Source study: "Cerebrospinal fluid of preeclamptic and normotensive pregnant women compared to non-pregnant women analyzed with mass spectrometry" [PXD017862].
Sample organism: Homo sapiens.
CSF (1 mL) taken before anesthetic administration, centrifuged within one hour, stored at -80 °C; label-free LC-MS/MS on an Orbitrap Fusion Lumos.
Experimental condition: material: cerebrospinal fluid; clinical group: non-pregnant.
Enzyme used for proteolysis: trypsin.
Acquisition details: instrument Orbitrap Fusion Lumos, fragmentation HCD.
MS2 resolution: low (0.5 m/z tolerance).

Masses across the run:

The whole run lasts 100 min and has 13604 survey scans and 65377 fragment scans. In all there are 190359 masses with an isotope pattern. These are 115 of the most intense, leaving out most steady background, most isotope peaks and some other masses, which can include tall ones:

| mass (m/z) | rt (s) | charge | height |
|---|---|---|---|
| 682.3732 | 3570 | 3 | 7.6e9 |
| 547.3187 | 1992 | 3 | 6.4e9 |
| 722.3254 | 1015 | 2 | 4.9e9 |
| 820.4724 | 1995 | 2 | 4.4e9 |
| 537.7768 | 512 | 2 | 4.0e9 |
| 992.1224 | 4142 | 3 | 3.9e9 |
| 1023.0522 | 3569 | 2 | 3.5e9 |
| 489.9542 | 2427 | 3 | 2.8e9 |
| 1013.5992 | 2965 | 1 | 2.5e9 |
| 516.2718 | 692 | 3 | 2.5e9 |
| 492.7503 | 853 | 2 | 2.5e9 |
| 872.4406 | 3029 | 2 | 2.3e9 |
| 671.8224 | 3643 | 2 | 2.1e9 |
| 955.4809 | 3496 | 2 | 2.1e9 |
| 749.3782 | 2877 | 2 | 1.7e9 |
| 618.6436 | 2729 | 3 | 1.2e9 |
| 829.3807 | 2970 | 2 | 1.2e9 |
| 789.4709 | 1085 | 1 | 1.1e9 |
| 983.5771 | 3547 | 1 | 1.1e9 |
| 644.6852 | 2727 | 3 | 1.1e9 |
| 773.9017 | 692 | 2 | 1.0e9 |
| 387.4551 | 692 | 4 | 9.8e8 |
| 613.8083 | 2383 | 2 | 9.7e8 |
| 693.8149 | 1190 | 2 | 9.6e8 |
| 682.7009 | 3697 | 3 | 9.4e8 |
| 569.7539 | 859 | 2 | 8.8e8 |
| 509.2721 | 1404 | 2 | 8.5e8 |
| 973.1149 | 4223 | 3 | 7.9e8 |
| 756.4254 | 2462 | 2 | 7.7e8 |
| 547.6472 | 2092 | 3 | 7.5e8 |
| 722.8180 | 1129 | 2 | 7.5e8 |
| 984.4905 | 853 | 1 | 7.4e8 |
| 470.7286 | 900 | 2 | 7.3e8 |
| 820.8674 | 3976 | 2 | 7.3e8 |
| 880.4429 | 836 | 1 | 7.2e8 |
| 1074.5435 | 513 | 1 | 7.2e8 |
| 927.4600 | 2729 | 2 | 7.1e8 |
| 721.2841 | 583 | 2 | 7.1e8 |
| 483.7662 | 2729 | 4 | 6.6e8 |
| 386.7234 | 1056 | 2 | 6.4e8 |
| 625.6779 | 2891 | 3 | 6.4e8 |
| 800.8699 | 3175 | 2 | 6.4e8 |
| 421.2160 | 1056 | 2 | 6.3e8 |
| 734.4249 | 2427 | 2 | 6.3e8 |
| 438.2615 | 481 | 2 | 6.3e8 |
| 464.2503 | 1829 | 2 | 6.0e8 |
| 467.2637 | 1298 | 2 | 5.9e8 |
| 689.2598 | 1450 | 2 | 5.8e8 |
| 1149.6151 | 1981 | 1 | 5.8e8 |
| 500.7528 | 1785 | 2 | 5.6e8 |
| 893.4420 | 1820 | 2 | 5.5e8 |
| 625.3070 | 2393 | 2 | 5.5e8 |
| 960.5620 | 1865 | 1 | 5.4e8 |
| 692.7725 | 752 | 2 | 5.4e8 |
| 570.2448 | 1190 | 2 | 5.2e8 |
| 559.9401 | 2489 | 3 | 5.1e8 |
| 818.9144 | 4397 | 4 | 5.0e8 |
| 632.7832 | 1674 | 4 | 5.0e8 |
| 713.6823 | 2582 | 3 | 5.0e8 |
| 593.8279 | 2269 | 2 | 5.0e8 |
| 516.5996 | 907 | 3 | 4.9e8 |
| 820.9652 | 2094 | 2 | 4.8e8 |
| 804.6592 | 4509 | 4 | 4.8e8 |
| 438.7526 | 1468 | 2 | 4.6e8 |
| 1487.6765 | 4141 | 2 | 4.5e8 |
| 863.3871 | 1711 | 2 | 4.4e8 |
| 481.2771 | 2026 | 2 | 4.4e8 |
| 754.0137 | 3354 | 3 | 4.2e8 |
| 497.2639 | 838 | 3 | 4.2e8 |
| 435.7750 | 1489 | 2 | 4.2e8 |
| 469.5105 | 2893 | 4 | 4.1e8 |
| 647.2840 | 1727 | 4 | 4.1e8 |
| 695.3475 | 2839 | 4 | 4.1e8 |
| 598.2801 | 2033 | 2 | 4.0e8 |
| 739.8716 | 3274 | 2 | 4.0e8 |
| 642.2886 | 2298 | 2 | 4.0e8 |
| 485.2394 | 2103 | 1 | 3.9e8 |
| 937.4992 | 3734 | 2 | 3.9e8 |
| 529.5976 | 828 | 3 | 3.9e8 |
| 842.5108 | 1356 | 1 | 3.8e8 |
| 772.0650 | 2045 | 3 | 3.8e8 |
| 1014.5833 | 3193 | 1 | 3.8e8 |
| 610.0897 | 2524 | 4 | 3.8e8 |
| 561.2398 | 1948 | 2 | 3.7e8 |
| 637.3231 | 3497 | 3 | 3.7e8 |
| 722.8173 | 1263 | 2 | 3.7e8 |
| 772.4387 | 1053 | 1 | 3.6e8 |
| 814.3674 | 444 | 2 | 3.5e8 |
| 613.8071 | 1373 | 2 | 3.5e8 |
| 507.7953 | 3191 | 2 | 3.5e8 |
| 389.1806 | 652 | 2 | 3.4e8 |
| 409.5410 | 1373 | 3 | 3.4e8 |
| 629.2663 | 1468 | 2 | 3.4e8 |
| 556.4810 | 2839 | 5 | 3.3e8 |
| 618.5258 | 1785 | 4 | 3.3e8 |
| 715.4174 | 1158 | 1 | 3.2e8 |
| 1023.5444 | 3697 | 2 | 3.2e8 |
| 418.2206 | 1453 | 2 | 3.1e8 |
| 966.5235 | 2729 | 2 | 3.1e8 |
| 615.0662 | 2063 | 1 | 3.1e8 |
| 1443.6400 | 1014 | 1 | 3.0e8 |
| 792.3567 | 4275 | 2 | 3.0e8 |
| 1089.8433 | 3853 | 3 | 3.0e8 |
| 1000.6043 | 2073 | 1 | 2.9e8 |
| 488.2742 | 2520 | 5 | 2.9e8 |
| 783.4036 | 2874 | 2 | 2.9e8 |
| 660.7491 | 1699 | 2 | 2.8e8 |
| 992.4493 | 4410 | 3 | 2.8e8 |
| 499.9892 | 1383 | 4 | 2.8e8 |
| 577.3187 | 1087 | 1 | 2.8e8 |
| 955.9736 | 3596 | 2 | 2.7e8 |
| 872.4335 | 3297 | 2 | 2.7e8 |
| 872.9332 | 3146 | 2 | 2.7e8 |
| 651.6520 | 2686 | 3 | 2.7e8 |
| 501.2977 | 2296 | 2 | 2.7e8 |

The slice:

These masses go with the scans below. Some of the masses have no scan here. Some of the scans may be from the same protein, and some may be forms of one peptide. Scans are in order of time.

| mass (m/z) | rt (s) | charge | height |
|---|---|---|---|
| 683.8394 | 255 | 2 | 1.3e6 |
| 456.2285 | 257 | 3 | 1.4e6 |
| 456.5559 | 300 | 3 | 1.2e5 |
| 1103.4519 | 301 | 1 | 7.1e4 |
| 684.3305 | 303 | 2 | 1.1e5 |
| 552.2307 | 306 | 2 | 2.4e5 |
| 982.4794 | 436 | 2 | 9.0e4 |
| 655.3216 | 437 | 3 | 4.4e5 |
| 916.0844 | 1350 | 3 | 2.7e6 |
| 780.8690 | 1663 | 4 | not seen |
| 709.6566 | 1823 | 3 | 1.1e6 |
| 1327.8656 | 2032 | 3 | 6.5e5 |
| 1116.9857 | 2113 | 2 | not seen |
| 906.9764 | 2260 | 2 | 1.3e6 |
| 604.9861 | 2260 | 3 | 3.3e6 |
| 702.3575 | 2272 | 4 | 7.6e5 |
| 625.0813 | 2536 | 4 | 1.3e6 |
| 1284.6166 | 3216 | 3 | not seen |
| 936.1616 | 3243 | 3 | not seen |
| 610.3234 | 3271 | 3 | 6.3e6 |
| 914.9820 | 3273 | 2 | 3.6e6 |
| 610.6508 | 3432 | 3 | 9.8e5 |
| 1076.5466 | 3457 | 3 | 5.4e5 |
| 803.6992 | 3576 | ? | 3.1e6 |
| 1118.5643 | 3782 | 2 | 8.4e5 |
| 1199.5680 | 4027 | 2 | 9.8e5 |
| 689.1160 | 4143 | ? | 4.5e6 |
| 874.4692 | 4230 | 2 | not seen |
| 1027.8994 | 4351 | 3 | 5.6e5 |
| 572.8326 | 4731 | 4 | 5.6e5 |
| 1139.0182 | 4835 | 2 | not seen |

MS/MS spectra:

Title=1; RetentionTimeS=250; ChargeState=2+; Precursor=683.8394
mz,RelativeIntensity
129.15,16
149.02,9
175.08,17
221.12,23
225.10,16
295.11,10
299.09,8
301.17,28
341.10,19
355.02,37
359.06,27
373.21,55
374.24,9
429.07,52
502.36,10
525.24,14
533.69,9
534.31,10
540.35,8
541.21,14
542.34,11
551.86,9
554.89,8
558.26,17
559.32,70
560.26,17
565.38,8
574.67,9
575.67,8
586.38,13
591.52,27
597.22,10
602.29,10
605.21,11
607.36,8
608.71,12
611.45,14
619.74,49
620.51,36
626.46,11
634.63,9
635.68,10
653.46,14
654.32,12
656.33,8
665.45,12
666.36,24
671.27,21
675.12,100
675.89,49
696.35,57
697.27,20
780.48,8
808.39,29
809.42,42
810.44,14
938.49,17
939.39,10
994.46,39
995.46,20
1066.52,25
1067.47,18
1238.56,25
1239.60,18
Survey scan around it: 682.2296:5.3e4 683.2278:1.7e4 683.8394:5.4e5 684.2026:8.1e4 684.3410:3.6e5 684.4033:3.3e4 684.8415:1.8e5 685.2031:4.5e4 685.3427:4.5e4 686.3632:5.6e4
Explained peaks: 175.08 y1, 301.17 b3, 373.21 y3, 374.24 y3 isotope, 429.07 b4, 502.36 y4, 541.21 b5-NH3, 558.26 b5, 559.32 y5, 560.26 y5 isotope, 591.52 y10++, 619.74 y11++, 671.27 b6, 675.12 precursor-H2O++, 696.35 y6, 697.27 y6 isotope, 808.39 b7, 809.42 y7, 810.44 y7 isotope, 938.49 y8, 939.39 y8 isotope, 994.46 b9, 995.46 b9 isotope, 1066.52 y9, 1067.47 y9 isotope, 1238.56 y11, 1239.60 y11 isotope
Candidate peptides:
  KGDQELHGEPTR, 0.99
From: Cell adhesion molecule 3 (CADM3, Q8N126)

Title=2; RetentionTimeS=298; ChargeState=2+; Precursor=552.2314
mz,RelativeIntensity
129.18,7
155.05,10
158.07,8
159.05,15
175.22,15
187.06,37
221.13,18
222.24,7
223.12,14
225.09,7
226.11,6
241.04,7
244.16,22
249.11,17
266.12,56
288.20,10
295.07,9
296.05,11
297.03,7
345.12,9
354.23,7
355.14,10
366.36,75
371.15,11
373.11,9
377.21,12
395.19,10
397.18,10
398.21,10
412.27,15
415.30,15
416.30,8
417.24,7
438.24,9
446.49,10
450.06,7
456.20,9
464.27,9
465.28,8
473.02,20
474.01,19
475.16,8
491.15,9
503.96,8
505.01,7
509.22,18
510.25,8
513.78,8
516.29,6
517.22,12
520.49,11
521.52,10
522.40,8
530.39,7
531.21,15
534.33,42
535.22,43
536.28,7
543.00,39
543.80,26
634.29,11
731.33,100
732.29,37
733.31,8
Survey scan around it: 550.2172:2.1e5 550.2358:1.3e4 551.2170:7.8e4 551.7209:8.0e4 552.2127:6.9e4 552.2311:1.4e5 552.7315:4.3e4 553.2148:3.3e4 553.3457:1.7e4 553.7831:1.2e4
Explained peaks: 158.07 y1-NH3, 159.05 a2, 175.22 y1, 187.06 b2, 244.16 b3, 266.12 y7++, 345.12 a4, 355.14 b4-H2O, 366.36 y9++, 373.11 b4, 531.21 y7, 543.00 precursor-H2O++, 634.29 y8, 731.33 y9, 732.29 y9 isotope
Candidate peptides:
  GEGEPCGGGGAGR, 0.99
From: Insulin-like growth factor-binding protein 7 (IGFBP7, Q16270)

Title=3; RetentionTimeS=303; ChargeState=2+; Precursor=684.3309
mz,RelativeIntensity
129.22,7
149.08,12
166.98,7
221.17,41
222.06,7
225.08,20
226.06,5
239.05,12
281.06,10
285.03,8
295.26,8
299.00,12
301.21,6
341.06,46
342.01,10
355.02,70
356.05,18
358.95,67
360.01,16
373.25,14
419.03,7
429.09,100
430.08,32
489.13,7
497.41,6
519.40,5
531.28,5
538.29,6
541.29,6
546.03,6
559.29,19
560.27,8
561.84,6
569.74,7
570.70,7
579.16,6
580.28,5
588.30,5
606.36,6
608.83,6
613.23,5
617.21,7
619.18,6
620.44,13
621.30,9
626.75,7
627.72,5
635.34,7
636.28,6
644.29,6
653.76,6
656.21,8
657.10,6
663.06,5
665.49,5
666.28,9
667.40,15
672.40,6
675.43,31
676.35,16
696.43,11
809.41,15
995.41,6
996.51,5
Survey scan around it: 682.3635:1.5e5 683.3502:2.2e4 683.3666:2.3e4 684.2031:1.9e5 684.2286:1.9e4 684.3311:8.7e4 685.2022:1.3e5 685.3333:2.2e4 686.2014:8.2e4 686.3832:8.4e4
Relative to scan 1, this peptide measures about 0.98 Da heavier. Recurring here: that scan's b3, y3 and y6.
Explained peaks: 301.21 b3, 373.25 y3, 531.28 a5, 559.29 b5 or y5, 620.44 y11++, 672.40 b6, 675.43 precursor-H2O++, 696.43 y6, 809.41 y7 or b7, 995.41 b9
Candidate peptides:
  KGDQ(+0.98)ELHGEPTR, 0.95
From: Cell adhesion molecule 3 (CADM3, Q8N126)

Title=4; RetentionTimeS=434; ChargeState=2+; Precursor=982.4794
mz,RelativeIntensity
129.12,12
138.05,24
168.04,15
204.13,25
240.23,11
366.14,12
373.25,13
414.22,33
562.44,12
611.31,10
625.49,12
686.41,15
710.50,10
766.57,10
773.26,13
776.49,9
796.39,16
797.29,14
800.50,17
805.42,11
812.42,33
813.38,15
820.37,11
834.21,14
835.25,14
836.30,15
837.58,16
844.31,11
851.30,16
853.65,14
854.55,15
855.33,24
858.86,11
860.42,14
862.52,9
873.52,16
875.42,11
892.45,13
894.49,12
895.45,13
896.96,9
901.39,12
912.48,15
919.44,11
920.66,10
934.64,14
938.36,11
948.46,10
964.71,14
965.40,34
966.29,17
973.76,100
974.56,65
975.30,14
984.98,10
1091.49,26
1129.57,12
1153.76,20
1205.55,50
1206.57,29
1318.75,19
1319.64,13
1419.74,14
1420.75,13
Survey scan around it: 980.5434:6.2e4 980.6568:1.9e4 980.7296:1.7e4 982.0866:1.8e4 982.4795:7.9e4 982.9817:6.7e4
Explained peaks: 240.23 b2-H2O, 373.25 b3, 414.22 y4, 686.41 y7, 710.50 y14++, 796.39 y16++, 855.33 b8-H2O, 860.42 y9, 873.52 b8, 895.45 b18++, 948.46 a9, 973.76 precursor-H2O++, 1091.49 y11, 1205.55 y12, 1206.57 y12 isotope, 1318.75 y13, 1319.64 y13 isotope, 1419.74 y14, 1420.75 y14 isotope
Candidate peptides:
  EKDTATLNCQSSGSKPAAR, 0.99
From: Cell adhesion molecule 3 (CADM3, Q8N126)

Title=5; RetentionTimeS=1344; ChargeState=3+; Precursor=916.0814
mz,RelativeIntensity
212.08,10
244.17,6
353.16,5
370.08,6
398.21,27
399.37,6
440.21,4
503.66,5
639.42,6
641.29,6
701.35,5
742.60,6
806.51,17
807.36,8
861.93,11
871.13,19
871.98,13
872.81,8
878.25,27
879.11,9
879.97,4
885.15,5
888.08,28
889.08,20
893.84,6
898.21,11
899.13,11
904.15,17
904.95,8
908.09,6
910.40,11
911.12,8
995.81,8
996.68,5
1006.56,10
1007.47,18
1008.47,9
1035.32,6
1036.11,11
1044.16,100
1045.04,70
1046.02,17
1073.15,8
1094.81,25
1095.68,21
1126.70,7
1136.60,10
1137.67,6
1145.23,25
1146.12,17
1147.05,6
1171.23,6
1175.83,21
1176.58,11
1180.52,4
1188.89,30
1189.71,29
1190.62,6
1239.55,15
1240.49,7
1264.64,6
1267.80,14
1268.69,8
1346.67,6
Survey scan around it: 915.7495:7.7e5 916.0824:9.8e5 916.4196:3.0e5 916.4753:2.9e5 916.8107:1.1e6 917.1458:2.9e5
Explained peaks: 212.08 b2, 353.16 b4-NH3, 370.08 b4, 440.21 b5-NH3, 503.66 y8++, 641.29 b7-H2O, 888.08 y16++, 995.81 y18++, 1006.56 y8, 1044.16 y19++, 1094.81 y20++, 1145.23 y21++, 1188.89 y22++, 1239.55 y23++, 1267.80 y24++
Candidate peptides:
  NPGTSTTPSQPNSAGVQDTEMGPC(+57.02)RR at M+1, 0.70
  NPGTSTTPSQ(+0.98)PNSAGVQDTEMGPC(+57.02)RR, 0.05
  NPGTSTTPSQPNSAGVQ(+0.98)DTEMGPC(+57.02)RR, 0.05
From: Insulin-like growth factor-binding protein 6 (IGFBP6, P24592)

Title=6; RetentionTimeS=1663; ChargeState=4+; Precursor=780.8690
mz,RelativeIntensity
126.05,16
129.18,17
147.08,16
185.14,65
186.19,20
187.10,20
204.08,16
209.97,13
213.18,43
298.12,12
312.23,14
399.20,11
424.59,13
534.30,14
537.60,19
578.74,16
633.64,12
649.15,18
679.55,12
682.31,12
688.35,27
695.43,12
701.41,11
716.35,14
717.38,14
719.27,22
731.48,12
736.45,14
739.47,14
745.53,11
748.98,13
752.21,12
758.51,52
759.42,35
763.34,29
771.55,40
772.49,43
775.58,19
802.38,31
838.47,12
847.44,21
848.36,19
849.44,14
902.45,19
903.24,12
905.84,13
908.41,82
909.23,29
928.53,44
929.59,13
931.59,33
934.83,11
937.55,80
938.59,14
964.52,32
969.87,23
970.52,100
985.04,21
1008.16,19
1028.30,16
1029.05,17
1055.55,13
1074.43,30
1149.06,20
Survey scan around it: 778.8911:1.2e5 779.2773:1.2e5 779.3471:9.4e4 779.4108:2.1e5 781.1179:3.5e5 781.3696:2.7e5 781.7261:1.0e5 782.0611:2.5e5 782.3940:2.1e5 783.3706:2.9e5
Explained peaks: 129.18 y1-H2O, 147.08 y1, 185.14 a2, 213.18 b2, 312.23 b3, 399.20 b4, 534.30 y6, 701.41 y8-H2O, 719.27 y8, 752.21 y15++, 847.44 y9, 908.41 y26+++, 937.55 y27+++, 970.52 y28+++, 1149.06 y22++
Candidate peptides:
  VLVSPLSKEDAGEYEC(+57.02)HASNSQGQASASAK, 0.90
From: Insulin-like growth factor-binding protein 7 (IGFBP7, Q16270)

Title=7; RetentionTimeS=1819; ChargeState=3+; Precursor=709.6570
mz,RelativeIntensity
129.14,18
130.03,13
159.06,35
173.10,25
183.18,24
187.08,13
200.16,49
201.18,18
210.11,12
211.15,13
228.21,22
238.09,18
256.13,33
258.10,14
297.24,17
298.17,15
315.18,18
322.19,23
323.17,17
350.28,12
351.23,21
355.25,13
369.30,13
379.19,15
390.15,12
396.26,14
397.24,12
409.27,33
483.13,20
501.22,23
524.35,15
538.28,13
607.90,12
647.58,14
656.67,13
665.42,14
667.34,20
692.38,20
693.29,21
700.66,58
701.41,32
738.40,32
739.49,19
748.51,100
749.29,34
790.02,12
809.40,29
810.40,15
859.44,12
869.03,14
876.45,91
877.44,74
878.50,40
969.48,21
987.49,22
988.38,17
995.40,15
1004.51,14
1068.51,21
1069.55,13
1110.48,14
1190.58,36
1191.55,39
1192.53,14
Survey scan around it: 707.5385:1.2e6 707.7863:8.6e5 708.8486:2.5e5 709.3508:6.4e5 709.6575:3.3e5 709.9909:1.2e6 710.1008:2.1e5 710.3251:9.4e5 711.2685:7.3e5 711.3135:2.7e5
Explained peaks: 159.06 imm W, 173.10 b2, 256.13 b3-H2O, 355.25 b4-H2O, 409.27 y3, 538.28 y4, 667.34 y5, 738.40 y6, 739.49 y6 isotope, 748.51 y12++, 809.40 y7, 810.40 y7 isotope, 995.40 y8, 1110.48 y9
Candidate peptides:
  ATTVTGTPC(+57.02)QDWAAQ(+0.98)EPHR, 0.98
From: Plasminogen (PLG, P00747)

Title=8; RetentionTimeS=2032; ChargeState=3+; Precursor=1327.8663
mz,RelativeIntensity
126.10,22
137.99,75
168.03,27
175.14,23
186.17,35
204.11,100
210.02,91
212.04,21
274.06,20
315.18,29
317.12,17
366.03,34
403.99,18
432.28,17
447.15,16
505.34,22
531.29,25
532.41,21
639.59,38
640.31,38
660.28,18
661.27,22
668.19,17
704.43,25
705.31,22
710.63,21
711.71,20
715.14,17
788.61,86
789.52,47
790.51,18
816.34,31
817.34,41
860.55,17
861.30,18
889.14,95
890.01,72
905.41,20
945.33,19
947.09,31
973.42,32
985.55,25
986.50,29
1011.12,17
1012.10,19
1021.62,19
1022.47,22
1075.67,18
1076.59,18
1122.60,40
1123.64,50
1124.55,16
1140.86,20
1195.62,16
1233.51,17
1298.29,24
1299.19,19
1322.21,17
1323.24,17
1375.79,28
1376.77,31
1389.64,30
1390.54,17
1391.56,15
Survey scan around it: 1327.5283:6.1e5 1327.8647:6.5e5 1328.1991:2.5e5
Explained peaks: 175.14 y1, 315.18 b3, 447.15 a4, 531.29 y9++, 660.28 b6, 661.27 y5, 704.43 y12++, 788.61 y14++, 816.34 b8, 860.55 y16++, 861.30 y7, 889.14 y17++, 1011.12 y19++, 1075.67 y20++, 1122.60 b22-H2O++, 1298.29 y24++, 1389.64 y12-H2O, 1390.54 y12-H2O isotope
Candidate peptides:
  C(+57.02)PGC(+57.02)GQGVQAGC(+57.02)PGGC(+57.02)VEEEDGGSPAEGC(+57.02)AEAEGC(+57.02)LRR at M+1, 0.30
  C(+57.02)PGC(+57.02)GQGVQ(+0.98)AGC(+57.02)PGGC(+57.02)VEEEDGGSPAEGC(+57.02)AEAEGC(+57.02)LRR, 0.05
From: Insulin-like growth factor-binding protein 6 (IGFBP6, P24592), if the peptide is right

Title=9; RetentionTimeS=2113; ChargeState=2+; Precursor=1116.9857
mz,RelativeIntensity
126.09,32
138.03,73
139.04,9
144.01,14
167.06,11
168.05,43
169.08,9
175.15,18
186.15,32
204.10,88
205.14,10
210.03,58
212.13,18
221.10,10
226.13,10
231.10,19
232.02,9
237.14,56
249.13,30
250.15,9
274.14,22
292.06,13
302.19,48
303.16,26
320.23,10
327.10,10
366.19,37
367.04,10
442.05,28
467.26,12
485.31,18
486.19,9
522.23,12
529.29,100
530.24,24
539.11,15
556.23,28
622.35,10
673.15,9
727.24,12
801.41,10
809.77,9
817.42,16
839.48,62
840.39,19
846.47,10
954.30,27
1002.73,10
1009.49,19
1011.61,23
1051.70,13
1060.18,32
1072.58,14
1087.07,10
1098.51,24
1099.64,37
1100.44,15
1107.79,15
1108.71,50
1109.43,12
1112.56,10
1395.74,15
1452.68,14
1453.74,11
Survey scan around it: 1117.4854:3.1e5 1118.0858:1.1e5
Explained peaks: 175.15 y1, 212.13 b2, 327.10 b3, 529.29 y4, 530.24 y4 isotope, 539.11 b5-NH3, 556.23 b5, 727.24 y6-H2O or y12++, 839.48 y14++, 846.47 y7, 1009.49 y8, 1011.61 y17++, 1060.18 y18++, 1107.79 precursor-H2O++, 1112.56 y9, 1395.74 y11, 1452.68 y12, 1453.74 y12 isotope
Candidate peptides:
  NPDNDPQGPWCYTTDPEKR, 0.99
From: Plasminogen (PLG, P00747)

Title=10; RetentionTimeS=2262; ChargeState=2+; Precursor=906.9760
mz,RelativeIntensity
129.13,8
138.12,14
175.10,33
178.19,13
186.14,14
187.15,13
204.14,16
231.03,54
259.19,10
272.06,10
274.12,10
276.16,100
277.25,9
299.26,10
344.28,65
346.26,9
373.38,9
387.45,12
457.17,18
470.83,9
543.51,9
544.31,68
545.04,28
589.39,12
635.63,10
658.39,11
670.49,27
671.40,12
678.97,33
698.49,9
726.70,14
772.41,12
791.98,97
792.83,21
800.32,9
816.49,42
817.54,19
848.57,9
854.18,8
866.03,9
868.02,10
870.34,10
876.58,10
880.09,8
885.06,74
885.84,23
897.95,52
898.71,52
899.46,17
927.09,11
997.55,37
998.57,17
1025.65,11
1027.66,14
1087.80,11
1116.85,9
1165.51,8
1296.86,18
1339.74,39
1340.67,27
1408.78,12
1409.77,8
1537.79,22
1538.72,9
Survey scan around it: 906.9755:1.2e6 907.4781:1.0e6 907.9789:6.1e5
Explained peaks: 175.10 y1, 231.03 b2, 259.19 y2-NH3, 276.16 y2, 344.28 b3, 457.17 b4, 544.31 y9++, 589.39 y5, 678.97 y12++, 791.98 y14++, 816.49 y7, 817.54 y7 isotope, 897.95 precursor-H2O++, 997.55 b9, 998.57 b9 isotope, 1408.78 b13, 1409.77 b13 isotope, 1537.79 b14, 1538.72 b14 isotope
Candidate peptides:
  TELLPGDRDNLAIQ(+0.98)TR, 0.95
From: Insulin-like growth factor-binding protein 7 (IGFBP7, Q16270)

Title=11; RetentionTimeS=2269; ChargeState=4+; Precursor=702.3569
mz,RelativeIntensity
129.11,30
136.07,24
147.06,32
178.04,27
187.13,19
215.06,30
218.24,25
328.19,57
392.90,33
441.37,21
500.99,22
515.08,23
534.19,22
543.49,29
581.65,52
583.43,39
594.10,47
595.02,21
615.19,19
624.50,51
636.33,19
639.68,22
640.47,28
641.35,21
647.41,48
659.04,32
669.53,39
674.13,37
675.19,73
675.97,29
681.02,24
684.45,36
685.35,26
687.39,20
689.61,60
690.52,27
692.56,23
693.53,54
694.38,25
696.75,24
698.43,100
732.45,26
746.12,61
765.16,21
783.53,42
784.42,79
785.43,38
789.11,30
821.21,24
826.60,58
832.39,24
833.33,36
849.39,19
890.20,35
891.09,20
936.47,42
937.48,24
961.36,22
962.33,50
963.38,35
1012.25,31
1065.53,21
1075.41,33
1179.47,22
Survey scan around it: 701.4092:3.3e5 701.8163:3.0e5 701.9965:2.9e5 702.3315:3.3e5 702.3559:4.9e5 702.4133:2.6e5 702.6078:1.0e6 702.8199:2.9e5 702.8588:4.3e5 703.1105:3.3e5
Explained peaks: 129.11 y1-H2O, 136.07 imm Y, 147.06 y1, 218.24 y2, 392.90 b6++, 441.37 b7++ or y4-H2O, 515.08 b8++, 534.19 b4, 543.49 b13+++, 581.65 b14+++, 583.43 b9++, 624.50 b15+++, 647.41 b5, 659.04 y11++, 675.19 y17+++, 687.39 b17+++, 689.61 b11++, 746.12 b12++, 765.16 y13++, 783.53 b19+++, 784.42 b6, 785.43 b6 isotope, 832.39 y7-NH3, 849.39 y7, 890.20 y15++, 936.47 y8, 937.48 y8 isotope, 1012.25 y17++, 1065.53 y9, 1179.47 y10
Candidate peptides:
  DRVYIHPFHLVIHNESTC(+57.02)EQLAK, 0.99
From: Angiotensinogen (AGT, P01019)

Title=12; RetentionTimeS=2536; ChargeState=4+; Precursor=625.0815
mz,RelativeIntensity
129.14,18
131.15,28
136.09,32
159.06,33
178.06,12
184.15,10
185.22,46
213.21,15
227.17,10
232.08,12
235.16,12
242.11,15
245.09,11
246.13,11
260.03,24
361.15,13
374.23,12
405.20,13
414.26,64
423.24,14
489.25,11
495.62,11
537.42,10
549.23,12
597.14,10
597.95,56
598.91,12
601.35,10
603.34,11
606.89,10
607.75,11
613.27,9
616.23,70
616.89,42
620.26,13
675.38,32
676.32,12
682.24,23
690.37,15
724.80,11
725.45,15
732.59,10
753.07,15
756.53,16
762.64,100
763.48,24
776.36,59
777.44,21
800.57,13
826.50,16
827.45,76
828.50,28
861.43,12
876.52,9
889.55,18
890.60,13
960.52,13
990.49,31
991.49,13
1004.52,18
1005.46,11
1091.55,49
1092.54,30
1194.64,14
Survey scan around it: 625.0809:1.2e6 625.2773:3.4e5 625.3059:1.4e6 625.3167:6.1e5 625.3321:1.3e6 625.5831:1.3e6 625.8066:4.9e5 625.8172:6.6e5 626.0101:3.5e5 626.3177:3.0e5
Explained peaks: 185.22 a2, 213.21 b2, 245.09 y2-NH3, 361.15 y3, 597.95 y10++, 603.34 y5, 682.24 y17+++, 724.80 y19+++, 732.59 y6, 762.64 y20+++, 776.36 y13++, 861.43 y7, 960.52 y8, 1004.52 b18++, 1194.64 y10
Candidate peptides:
  VILGAHQEVNLEPHVQ(+0.98)EIEVSR, 0.98
From: Plasminogen (PLG, P00747)

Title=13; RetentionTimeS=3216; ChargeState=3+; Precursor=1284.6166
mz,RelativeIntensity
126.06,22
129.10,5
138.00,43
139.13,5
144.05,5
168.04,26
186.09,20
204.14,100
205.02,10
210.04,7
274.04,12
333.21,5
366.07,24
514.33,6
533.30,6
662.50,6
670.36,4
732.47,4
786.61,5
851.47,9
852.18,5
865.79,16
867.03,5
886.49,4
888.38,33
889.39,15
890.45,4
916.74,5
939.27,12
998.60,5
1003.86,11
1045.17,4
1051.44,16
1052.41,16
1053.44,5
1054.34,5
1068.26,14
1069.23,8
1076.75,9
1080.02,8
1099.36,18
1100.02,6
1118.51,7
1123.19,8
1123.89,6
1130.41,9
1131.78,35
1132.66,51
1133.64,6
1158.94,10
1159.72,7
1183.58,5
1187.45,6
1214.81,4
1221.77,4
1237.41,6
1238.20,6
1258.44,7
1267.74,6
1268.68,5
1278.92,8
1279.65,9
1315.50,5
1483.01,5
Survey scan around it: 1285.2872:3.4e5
Explained peaks: 186.09 y2-H2O, 204.14 y2, 333.21 y3, 514.33 b4, 533.30 y5, 670.36 b6, 865.79 b16++, 886.49 b8, 888.38 y8, 889.39 y8 isotope, 939.27 b17++, 1003.86 b18++, 1051.44 y9, 1068.26 b19++, 1118.51 y19++, 1123.19 b20-H2O++, 1130.41 b10, 1131.78 b20++, 1258.44 b11, 1278.92 precursor-H2O+++, 1315.50 b12, 1483.01 b26++
Candidate peptides:
  RYGHGVSEEDKGFGPIFEEQPINTIYPEESLEGK, 0.99
From: Contactin-1 (CNTN1, Q12860)

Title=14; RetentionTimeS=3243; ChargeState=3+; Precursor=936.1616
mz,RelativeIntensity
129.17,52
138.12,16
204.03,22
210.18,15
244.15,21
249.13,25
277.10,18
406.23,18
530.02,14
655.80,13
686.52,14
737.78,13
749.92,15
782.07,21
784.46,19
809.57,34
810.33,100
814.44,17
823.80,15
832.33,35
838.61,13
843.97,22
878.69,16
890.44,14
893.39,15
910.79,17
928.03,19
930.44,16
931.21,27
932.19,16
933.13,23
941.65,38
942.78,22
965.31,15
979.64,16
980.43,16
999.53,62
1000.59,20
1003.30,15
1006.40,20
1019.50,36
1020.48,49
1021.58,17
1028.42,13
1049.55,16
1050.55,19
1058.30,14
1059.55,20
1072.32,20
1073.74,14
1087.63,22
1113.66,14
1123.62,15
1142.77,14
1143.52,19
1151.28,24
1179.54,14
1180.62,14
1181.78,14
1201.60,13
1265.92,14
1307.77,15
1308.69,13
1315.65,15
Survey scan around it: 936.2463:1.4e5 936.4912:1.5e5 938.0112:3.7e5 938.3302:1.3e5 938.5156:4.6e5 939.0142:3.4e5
Explained peaks: 249.13 a2, 277.10 b2, 406.23 b3, 749.92 b12++, 784.46 y7, 814.44 b13++, 893.39 y15++, 941.65 y16++, 1006.40 y17++, 1087.63 y18++, 1179.54 y10, 1265.92 y21++, 1307.77 b22-H2O++
Candidate peptides:
  YLEVQYKPQVHIQ(+0.98)MTYPLQGLTR, 0.70
  YLEVQYKPQ(+0.98)VHIQMTYPLQGLTR, 0.10
  YLEVQYKPQVHIQMTYPLQ(+0.98)GLTR, 0.05
The peaks do not settle the modification site.
From: Cell adhesion molecule 1 (CADM1, Q9BY67)

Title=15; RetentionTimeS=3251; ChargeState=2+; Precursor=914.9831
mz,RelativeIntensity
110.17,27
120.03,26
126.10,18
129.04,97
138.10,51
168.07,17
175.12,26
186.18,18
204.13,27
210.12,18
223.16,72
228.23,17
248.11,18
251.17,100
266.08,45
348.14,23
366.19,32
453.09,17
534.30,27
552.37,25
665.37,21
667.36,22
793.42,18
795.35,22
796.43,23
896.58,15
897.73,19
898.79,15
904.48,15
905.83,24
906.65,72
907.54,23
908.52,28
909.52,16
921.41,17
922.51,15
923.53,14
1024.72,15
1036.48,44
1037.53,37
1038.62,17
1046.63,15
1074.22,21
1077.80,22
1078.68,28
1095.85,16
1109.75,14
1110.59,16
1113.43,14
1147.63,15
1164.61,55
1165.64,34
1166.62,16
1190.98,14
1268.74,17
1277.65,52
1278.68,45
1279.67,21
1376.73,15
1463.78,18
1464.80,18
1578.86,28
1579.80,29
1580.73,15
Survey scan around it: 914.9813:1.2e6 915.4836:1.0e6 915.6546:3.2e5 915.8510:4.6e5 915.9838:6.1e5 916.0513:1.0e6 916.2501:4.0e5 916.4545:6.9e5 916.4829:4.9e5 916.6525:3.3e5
Explained peaks: 175.12 y1, 223.16 a2, 251.17 b2, 348.14 b3-H2O, 366.19 b3, 453.09 b4, 534.30 b5-H2O, 552.37 b5, 665.37 b6, 667.36 y5, 793.42 b7, 795.35 y6, 904.48 b8-NH3, 905.83 precursor-H2O++, 908.52 y7, 909.52 y7 isotope, 921.41 b8, 1036.48 y8, 1147.63 y9-NH3, 1164.61 y9, 1165.64 y9 isotope, 1277.65 y10, 1278.68 y10 isotope, 1376.73 y11, 1463.78 y12, 1464.80 y12 isotope, 1578.86 y13, 1579.80 y13 isotope
Candidate peptides:
  HLDSVLQQLQTEVYR, 0.99
From: Insulin-like growth factor-binding protein 6 (IGFBP6, P24592)

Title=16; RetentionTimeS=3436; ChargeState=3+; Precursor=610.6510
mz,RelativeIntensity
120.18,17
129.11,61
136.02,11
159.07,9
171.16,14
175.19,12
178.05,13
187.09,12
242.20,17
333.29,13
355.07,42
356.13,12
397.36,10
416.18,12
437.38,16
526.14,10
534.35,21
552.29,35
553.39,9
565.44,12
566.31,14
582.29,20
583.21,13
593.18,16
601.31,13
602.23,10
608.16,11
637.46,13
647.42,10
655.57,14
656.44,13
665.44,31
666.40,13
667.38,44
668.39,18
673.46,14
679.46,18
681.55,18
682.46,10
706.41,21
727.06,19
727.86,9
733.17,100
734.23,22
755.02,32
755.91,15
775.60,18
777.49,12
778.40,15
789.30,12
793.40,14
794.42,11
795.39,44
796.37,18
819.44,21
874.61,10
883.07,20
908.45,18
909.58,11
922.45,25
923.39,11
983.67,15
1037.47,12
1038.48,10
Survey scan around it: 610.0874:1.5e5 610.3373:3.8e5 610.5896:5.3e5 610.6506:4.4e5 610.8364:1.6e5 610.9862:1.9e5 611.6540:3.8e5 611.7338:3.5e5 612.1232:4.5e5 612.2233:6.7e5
Compared with scan 15, this peptide measures about 0.98 Da heavier. Shared peaks include scan 15's b5, b6, b7, y1, y5, y6 and y7.
Explained peaks: 136.02 imm Y, 175.19 y1, 333.29 b6++, 397.36 b7++, 437.38 y3, 552.29 b5, 553.39 b5 isotope, 566.31 y4, 582.29 b10++, 665.44 b6, 666.40 b6 isotope, 667.38 y5, 668.39 y5 isotope, 733.17 y12++, 778.40 y6-NH3, 793.40 b7, 795.39 y6, 796.37 y6 isotope, 819.44 b14-H2O++, 908.45 y7, 909.58 y7 isotope, 922.45 b8, 923.39 b8 isotope, 1037.47 y8, 1038.48 y8 isotope
Candidate peptides:
  HLDSVLQQ(+0.98)LQTEVYR, 0.95
From: Insulin-like growth factor-binding protein 6 (IGFBP6, P24592)

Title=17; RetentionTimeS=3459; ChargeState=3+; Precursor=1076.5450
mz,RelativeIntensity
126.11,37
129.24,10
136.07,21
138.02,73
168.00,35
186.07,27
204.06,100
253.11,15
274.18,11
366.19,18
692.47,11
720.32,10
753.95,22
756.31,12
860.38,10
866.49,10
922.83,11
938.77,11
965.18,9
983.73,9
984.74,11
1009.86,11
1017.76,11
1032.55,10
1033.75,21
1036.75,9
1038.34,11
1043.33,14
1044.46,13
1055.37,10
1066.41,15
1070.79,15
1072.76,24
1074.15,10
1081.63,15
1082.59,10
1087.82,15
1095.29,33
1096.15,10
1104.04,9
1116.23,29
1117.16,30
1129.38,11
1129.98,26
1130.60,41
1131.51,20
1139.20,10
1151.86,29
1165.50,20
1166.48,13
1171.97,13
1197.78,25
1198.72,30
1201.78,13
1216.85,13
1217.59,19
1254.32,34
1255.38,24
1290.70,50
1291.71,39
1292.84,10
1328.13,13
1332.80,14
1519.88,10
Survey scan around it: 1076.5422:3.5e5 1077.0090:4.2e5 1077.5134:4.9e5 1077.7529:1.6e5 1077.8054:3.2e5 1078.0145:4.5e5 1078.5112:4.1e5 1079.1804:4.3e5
Explained peaks: 136.07 imm Y, 720.32 b7, 866.49 y7, 1017.76 b20++, 1087.82 y20++, 1197.78 y22++, 1254.32 y23++, 1290.70 y11, 1291.71 y11 isotope
Candidate peptides:
  TPYSDGVLYGSPTAENVGKPTIIEITAYNR at M+1, 0.30
  TPYSDGVLYGSPTAEN(+0.98)VGKPTIIEITAYNR, 0.20
The extra dalton could be deamidation or an isotope peak.
From: Epsilon-sarcoglycan (SGCE, O43556), if the peptide is right

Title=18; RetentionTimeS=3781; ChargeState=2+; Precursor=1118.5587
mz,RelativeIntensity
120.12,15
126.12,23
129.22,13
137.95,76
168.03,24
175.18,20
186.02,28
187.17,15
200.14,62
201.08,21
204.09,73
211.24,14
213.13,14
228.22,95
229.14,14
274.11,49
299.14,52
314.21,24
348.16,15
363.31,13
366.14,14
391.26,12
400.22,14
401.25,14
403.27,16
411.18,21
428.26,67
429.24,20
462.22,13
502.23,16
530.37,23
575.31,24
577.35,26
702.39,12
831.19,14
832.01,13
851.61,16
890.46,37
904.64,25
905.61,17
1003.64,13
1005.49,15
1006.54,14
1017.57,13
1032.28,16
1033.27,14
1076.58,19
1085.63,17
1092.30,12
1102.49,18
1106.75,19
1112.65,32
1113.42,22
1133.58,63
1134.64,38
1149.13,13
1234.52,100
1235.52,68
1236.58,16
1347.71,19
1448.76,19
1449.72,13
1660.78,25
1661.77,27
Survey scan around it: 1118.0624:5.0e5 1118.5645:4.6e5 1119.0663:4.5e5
Explained peaks: 120.12 imm F, 175.18 y1, 200.14 a2, 211.24 b2-NH3, 228.22 b2, 274.11 y2, 299.14 b3, 400.22 a4, 403.27 y3, 411.18 b4-NH3, 428.26 b4, 429.24 b4 isotope, 502.23 y4, 575.31 b5, 702.39 y6, 831.19 y16++, 890.46 y8, 904.64 y17++, 1005.49 y9, 1076.58 y10, 1085.63 b10-NH3, 1102.49 b10, 1133.58 y11, 1134.64 y11 isotope, 1234.52 y12, 1235.52 y12 isotope, 1347.71 y13, 1448.76 y14, 1449.72 y14 isotope, 1660.78 y16, 1661.77 y16 isotope
Candidate peptides:
  NLAQ(+0.98)FPDTITGADTSSLVEVR at M+1, 0.90
From: Ephrin type-A receptor 4 (EPHA4, P54764)

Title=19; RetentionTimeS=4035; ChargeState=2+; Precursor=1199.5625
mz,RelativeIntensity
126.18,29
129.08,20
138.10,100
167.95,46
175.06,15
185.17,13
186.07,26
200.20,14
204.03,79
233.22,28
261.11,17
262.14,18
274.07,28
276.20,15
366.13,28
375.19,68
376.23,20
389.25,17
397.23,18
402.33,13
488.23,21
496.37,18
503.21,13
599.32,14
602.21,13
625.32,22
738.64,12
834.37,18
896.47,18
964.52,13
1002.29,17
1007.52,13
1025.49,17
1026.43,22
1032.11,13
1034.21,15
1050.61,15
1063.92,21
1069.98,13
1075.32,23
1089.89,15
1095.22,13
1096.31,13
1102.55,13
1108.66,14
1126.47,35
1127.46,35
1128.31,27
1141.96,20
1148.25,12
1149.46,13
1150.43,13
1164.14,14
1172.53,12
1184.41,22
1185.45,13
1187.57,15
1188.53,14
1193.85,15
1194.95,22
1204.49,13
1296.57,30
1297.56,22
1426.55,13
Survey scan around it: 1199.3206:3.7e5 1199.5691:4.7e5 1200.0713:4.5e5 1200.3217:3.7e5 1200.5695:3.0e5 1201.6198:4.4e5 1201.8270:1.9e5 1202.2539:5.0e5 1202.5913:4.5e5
Explained peaks: 175.06 y1, 233.22 a2, 261.11 b2, 375.19 b3, 376.23 b3 isotope, 402.33 y3, 488.23 b4, 599.32 b5-NH3, 602.21 y5, 834.37 y7, 1102.55 b9, 1126.47 y9, 1296.57 y11, 1297.56 y11 isotope
Candidate peptides:
  IFNIQLEDEGIYECEAENIR, 0.85
From: Contactin-1 (CNTN1, Q12860)

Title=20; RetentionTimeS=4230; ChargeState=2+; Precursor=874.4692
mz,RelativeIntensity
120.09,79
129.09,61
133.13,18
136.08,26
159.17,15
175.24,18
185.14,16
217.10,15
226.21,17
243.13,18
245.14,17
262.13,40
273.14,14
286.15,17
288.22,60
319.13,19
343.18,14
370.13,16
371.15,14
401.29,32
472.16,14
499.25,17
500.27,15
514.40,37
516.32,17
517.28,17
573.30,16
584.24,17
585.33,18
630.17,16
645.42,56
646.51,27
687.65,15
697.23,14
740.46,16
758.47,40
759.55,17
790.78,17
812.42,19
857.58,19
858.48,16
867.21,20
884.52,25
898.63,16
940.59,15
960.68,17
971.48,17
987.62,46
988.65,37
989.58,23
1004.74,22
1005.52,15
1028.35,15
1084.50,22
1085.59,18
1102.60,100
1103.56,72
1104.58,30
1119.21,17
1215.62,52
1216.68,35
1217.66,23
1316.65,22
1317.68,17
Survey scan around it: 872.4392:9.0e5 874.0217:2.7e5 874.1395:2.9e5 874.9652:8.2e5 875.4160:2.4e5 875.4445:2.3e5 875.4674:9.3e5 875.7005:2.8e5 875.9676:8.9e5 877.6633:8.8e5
Explained peaks: 120.09 imm F, 175.24 y1, 288.22 y2, 499.25 y4-H2O, 517.28 y4, 987.62 b8, 988.65 b8 isotope, 1103.56 y9, 1104.58 y9 isotope, 1216.68 y10, 1217.66 y10 isotope
Candidate peptides:
  EFPRLKSELEDNIR at M+2, 0.99
From: Apolipoprotein L1 (APOL1, O14791)

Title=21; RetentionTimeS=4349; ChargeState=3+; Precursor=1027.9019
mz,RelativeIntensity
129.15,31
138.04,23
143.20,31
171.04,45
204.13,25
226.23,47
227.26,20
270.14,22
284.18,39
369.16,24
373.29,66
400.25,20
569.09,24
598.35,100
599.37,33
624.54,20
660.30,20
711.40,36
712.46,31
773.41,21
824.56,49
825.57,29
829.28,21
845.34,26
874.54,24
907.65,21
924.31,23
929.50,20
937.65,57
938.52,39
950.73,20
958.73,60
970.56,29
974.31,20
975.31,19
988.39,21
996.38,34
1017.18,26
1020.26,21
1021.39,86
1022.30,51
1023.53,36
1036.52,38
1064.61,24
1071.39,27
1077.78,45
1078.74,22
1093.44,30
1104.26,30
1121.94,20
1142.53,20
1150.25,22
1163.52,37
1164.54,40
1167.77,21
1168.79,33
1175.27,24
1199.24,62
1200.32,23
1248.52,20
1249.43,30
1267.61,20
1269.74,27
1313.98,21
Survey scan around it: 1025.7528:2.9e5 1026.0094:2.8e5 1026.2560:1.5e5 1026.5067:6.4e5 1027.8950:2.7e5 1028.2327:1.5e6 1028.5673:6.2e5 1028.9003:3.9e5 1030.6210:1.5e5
Explained peaks: 129.15 y1-H2O, 143.20 a2, 171.04 b2, 373.29 y3, 598.35 y5, 599.37 y5 isotope, 711.40 y6, 824.56 y7, 825.57 y7 isotope, 937.65 y8, 938.52 y8 isotope, 1021.39 y18++, 1036.52 y9, 1077.78 y19++, 1142.53 y20++, 1167.77 y10, 1248.52 y22++, 1267.61 b12-NH3
Candidate peptides:
  VAEGTQVLELPFKGDDITMVLILPKPEK at M+1, 0.30
  VAEGTQ(+0.98)VLELPFKGDDITMVLILPKPEK, 0.25
The extra dalton could be deamidation or an isotope peak.
From: Antithrombin-III (SERPINC1, P01008), if the peptide is right

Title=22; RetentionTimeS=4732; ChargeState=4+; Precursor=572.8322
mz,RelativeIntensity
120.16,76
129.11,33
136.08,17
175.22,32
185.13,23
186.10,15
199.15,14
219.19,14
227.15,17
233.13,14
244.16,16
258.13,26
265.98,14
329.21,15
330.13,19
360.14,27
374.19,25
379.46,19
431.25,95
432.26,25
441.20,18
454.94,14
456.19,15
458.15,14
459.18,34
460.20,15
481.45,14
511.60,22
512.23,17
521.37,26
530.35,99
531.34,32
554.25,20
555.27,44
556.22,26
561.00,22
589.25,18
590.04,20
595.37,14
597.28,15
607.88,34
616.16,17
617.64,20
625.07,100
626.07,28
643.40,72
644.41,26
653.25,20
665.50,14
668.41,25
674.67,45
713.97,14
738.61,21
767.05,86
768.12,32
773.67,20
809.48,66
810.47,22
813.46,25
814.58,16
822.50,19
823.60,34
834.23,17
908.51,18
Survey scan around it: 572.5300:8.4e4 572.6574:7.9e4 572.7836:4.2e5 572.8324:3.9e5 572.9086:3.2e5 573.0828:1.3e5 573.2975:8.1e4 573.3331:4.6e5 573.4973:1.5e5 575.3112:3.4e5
Explained peaks: 175.22 y1, 219.19 b4++, 360.14 y3, 431.25 y4, 432.26 y4 isotope, 530.35 y5, 531.34 y5 isotope, 589.25 b11++, 625.07 b12++, 643.40 y6, 644.41 y6 isotope, 665.50 b13-H2O++, 674.67 b13++, 738.61 b14++, 767.05 b15++, 813.46 y8, 814.58 y8 isotope, 823.60 b16++
Candidate peptides:
  LDAHKVLSALQ(+0.98)AVQGLLVAQGR, 0.80
From: Angiotensinogen (AGT, P01019), if the peptide is right

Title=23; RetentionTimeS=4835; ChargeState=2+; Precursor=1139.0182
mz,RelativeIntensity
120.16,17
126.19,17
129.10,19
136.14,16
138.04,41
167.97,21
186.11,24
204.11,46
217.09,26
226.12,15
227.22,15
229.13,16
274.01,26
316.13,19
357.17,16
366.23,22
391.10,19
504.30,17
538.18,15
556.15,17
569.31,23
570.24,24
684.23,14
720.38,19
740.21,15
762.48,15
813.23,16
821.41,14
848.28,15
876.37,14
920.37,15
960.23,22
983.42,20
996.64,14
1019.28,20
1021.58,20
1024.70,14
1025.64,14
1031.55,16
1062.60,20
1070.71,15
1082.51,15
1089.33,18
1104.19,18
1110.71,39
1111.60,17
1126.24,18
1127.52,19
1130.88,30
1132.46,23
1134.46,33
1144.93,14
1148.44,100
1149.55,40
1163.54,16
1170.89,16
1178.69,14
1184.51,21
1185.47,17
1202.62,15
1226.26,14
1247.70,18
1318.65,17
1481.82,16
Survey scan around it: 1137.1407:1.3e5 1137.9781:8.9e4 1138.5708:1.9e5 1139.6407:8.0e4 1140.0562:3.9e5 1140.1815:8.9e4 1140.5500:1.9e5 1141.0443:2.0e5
Explained peaks: 129.10 y1-H2O, 136.14 imm Y, 217.09 b2, 316.13 b3, 391.10 y3, 504.30 y4, 556.15 b5-H2O, 720.38 y6, 821.41 y7, 920.37 y8, 1021.58 y9, 1130.88 precursor-NH3++, 1184.51 y10, 1185.47 y10 isotope
Candidate peptides:
  SEVEEWSDMYTVTSQ(+0.98)LMLK, 0.90
From: Cell adhesion molecule 1 (CADM1, Q9BY67)

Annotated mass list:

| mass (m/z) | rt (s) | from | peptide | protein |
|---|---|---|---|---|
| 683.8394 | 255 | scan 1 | KGDQELHGEPTR | CADM3 |
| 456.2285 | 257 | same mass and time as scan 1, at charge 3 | KGDQELHGEPTR | CADM3 |
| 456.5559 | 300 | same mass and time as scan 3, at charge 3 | KGDQ(+0.98)ELHGEPTR | CADM3 |
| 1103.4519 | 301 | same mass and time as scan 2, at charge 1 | GEGEPCGGGGAGR | IGFBP7 |
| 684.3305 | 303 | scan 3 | KGDQ(+0.98)ELHGEPTR | CADM3 |
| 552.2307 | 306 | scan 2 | GEGEPCGGGGAGR | IGFBP7 |
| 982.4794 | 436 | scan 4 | EKDTATLNCQSSGSKPAAR | CADM3 |
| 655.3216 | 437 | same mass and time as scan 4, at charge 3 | EKDTATLNCQSSGSKPAAR | CADM3 |
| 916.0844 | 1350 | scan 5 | NPGTSTTPSQPNSAGVQDTEMGPC(+57.02)RR at M+1 (modification uncertain) | IGFBP6 |
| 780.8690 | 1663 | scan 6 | VLVSPLSKEDAGEYEC(+57.02)HASNSQGQASASAK | IGFBP7 |
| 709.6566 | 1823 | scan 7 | ATTVTGTPC(+57.02)QDWAAQ(+0.98)EPHR | PLG |
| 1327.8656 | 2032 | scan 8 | C(+57.02)PGC(+57.02)GQGVQAGC(+57.02)PGGC(+57.02)VEEEDGGSPAEGC(+57.02)AEAEGC(+57.02)LRR at M+1 (only a guess) | IGFBP6, if the peptide is right |
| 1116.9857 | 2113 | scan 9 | NPDNDPQGPWCYTTDPEKR | PLG |
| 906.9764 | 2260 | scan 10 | TELLPGDRDNLAIQ(+0.98)TR | IGFBP7 |
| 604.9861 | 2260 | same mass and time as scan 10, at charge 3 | TELLPGDRDNLAIQ(+0.98)TR | IGFBP7 |
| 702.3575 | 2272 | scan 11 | DRVYIHPFHLVIHNESTC(+57.02)EQLAK | AGT |
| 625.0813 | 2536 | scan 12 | VILGAHQEVNLEPHVQ(+0.98)EIEVSR | PLG |
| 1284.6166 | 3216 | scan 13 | RYGHGVSEEDKGFGPIFEEQPINTIYPEESLEGK | CNTN1 |
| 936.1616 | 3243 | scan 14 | YLEVQYKPQVHIQ(+0.98)MTYPLQGLTR (site uncertain) | CADM1 |
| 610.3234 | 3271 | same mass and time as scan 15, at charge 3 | HLDSVLQQLQTEVYR | IGFBP6 |
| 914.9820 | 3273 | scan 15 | HLDSVLQQLQTEVYR | IGFBP6 |
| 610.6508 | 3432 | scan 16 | HLDSVLQQ(+0.98)LQTEVYR | IGFBP6 |
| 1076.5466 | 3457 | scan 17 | TPYSDGVLYGSPTAENVGKPTIIEITAYNR at M+1 (only a guess) | SGCE, if the peptide is right |
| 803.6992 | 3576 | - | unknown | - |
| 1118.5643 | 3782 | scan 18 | NLAQ(+0.98)FPDTITGADTSSLVEVR at M+1 | EPHA4 |
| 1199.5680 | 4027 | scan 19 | IFNIQLEDEGIYECEAENIR | CNTN1 |
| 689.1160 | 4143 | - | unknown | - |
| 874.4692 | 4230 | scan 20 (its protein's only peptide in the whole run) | EFPRLKSELEDNIR at M+2 | APOL1 (rests on one peptide) |
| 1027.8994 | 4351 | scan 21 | VAEGTQVLELPFKGDDITMVLILPKPEK at M+1 (only a guess) | SERPINC1, if the peptide is right |
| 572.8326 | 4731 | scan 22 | LDAHKVLSALQ(+0.98)AVQGLLVAQGR (uncertain) | AGT, if the peptide is right |
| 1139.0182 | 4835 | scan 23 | SEVEEWSDMYTVTSQ(+0.98)LMLK | CADM1 |

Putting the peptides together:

- Scans 1, 3 and 4: 2 peptides of Cell adhesion molecule 3 (CADM3, Q8N126). These scans cover residues 144-162 and 167-178 of its 398 residues.
- Scans 2, 6 and 10: 3 peptides of Insulin-like growth factor-binding protein 7 (IGFBP7, Q16270). These scans cover residues 66-78, 206-221 and 233-262 of its 282 residues.
- Scans 5, 15 and 16: 2 peptides of Insulin-like growth factor-binding protein 6 (IGFBP6, P24592). These scans cover residues 140-180 of its 240 residues. Scan 8 may belong here too.
- Scans 7, 9 and 12: 3 peptides of Plasminogen (PLG, P00747). These scans cover residues 154-172, 494-512 and 635-656 of its 810 residues.
- Scans 13 and 19: 2 peptides of Contactin-1 (CNTN1, Q12860). These scans cover residues 27-60 and 297-316 of its 1018 residues.
- Scans 14 and 23: 2 peptides of Cell adhesion molecule 1 (CADM1, Q9BY67). These scans cover residues 190-208 and 236-258 of its 442 residues.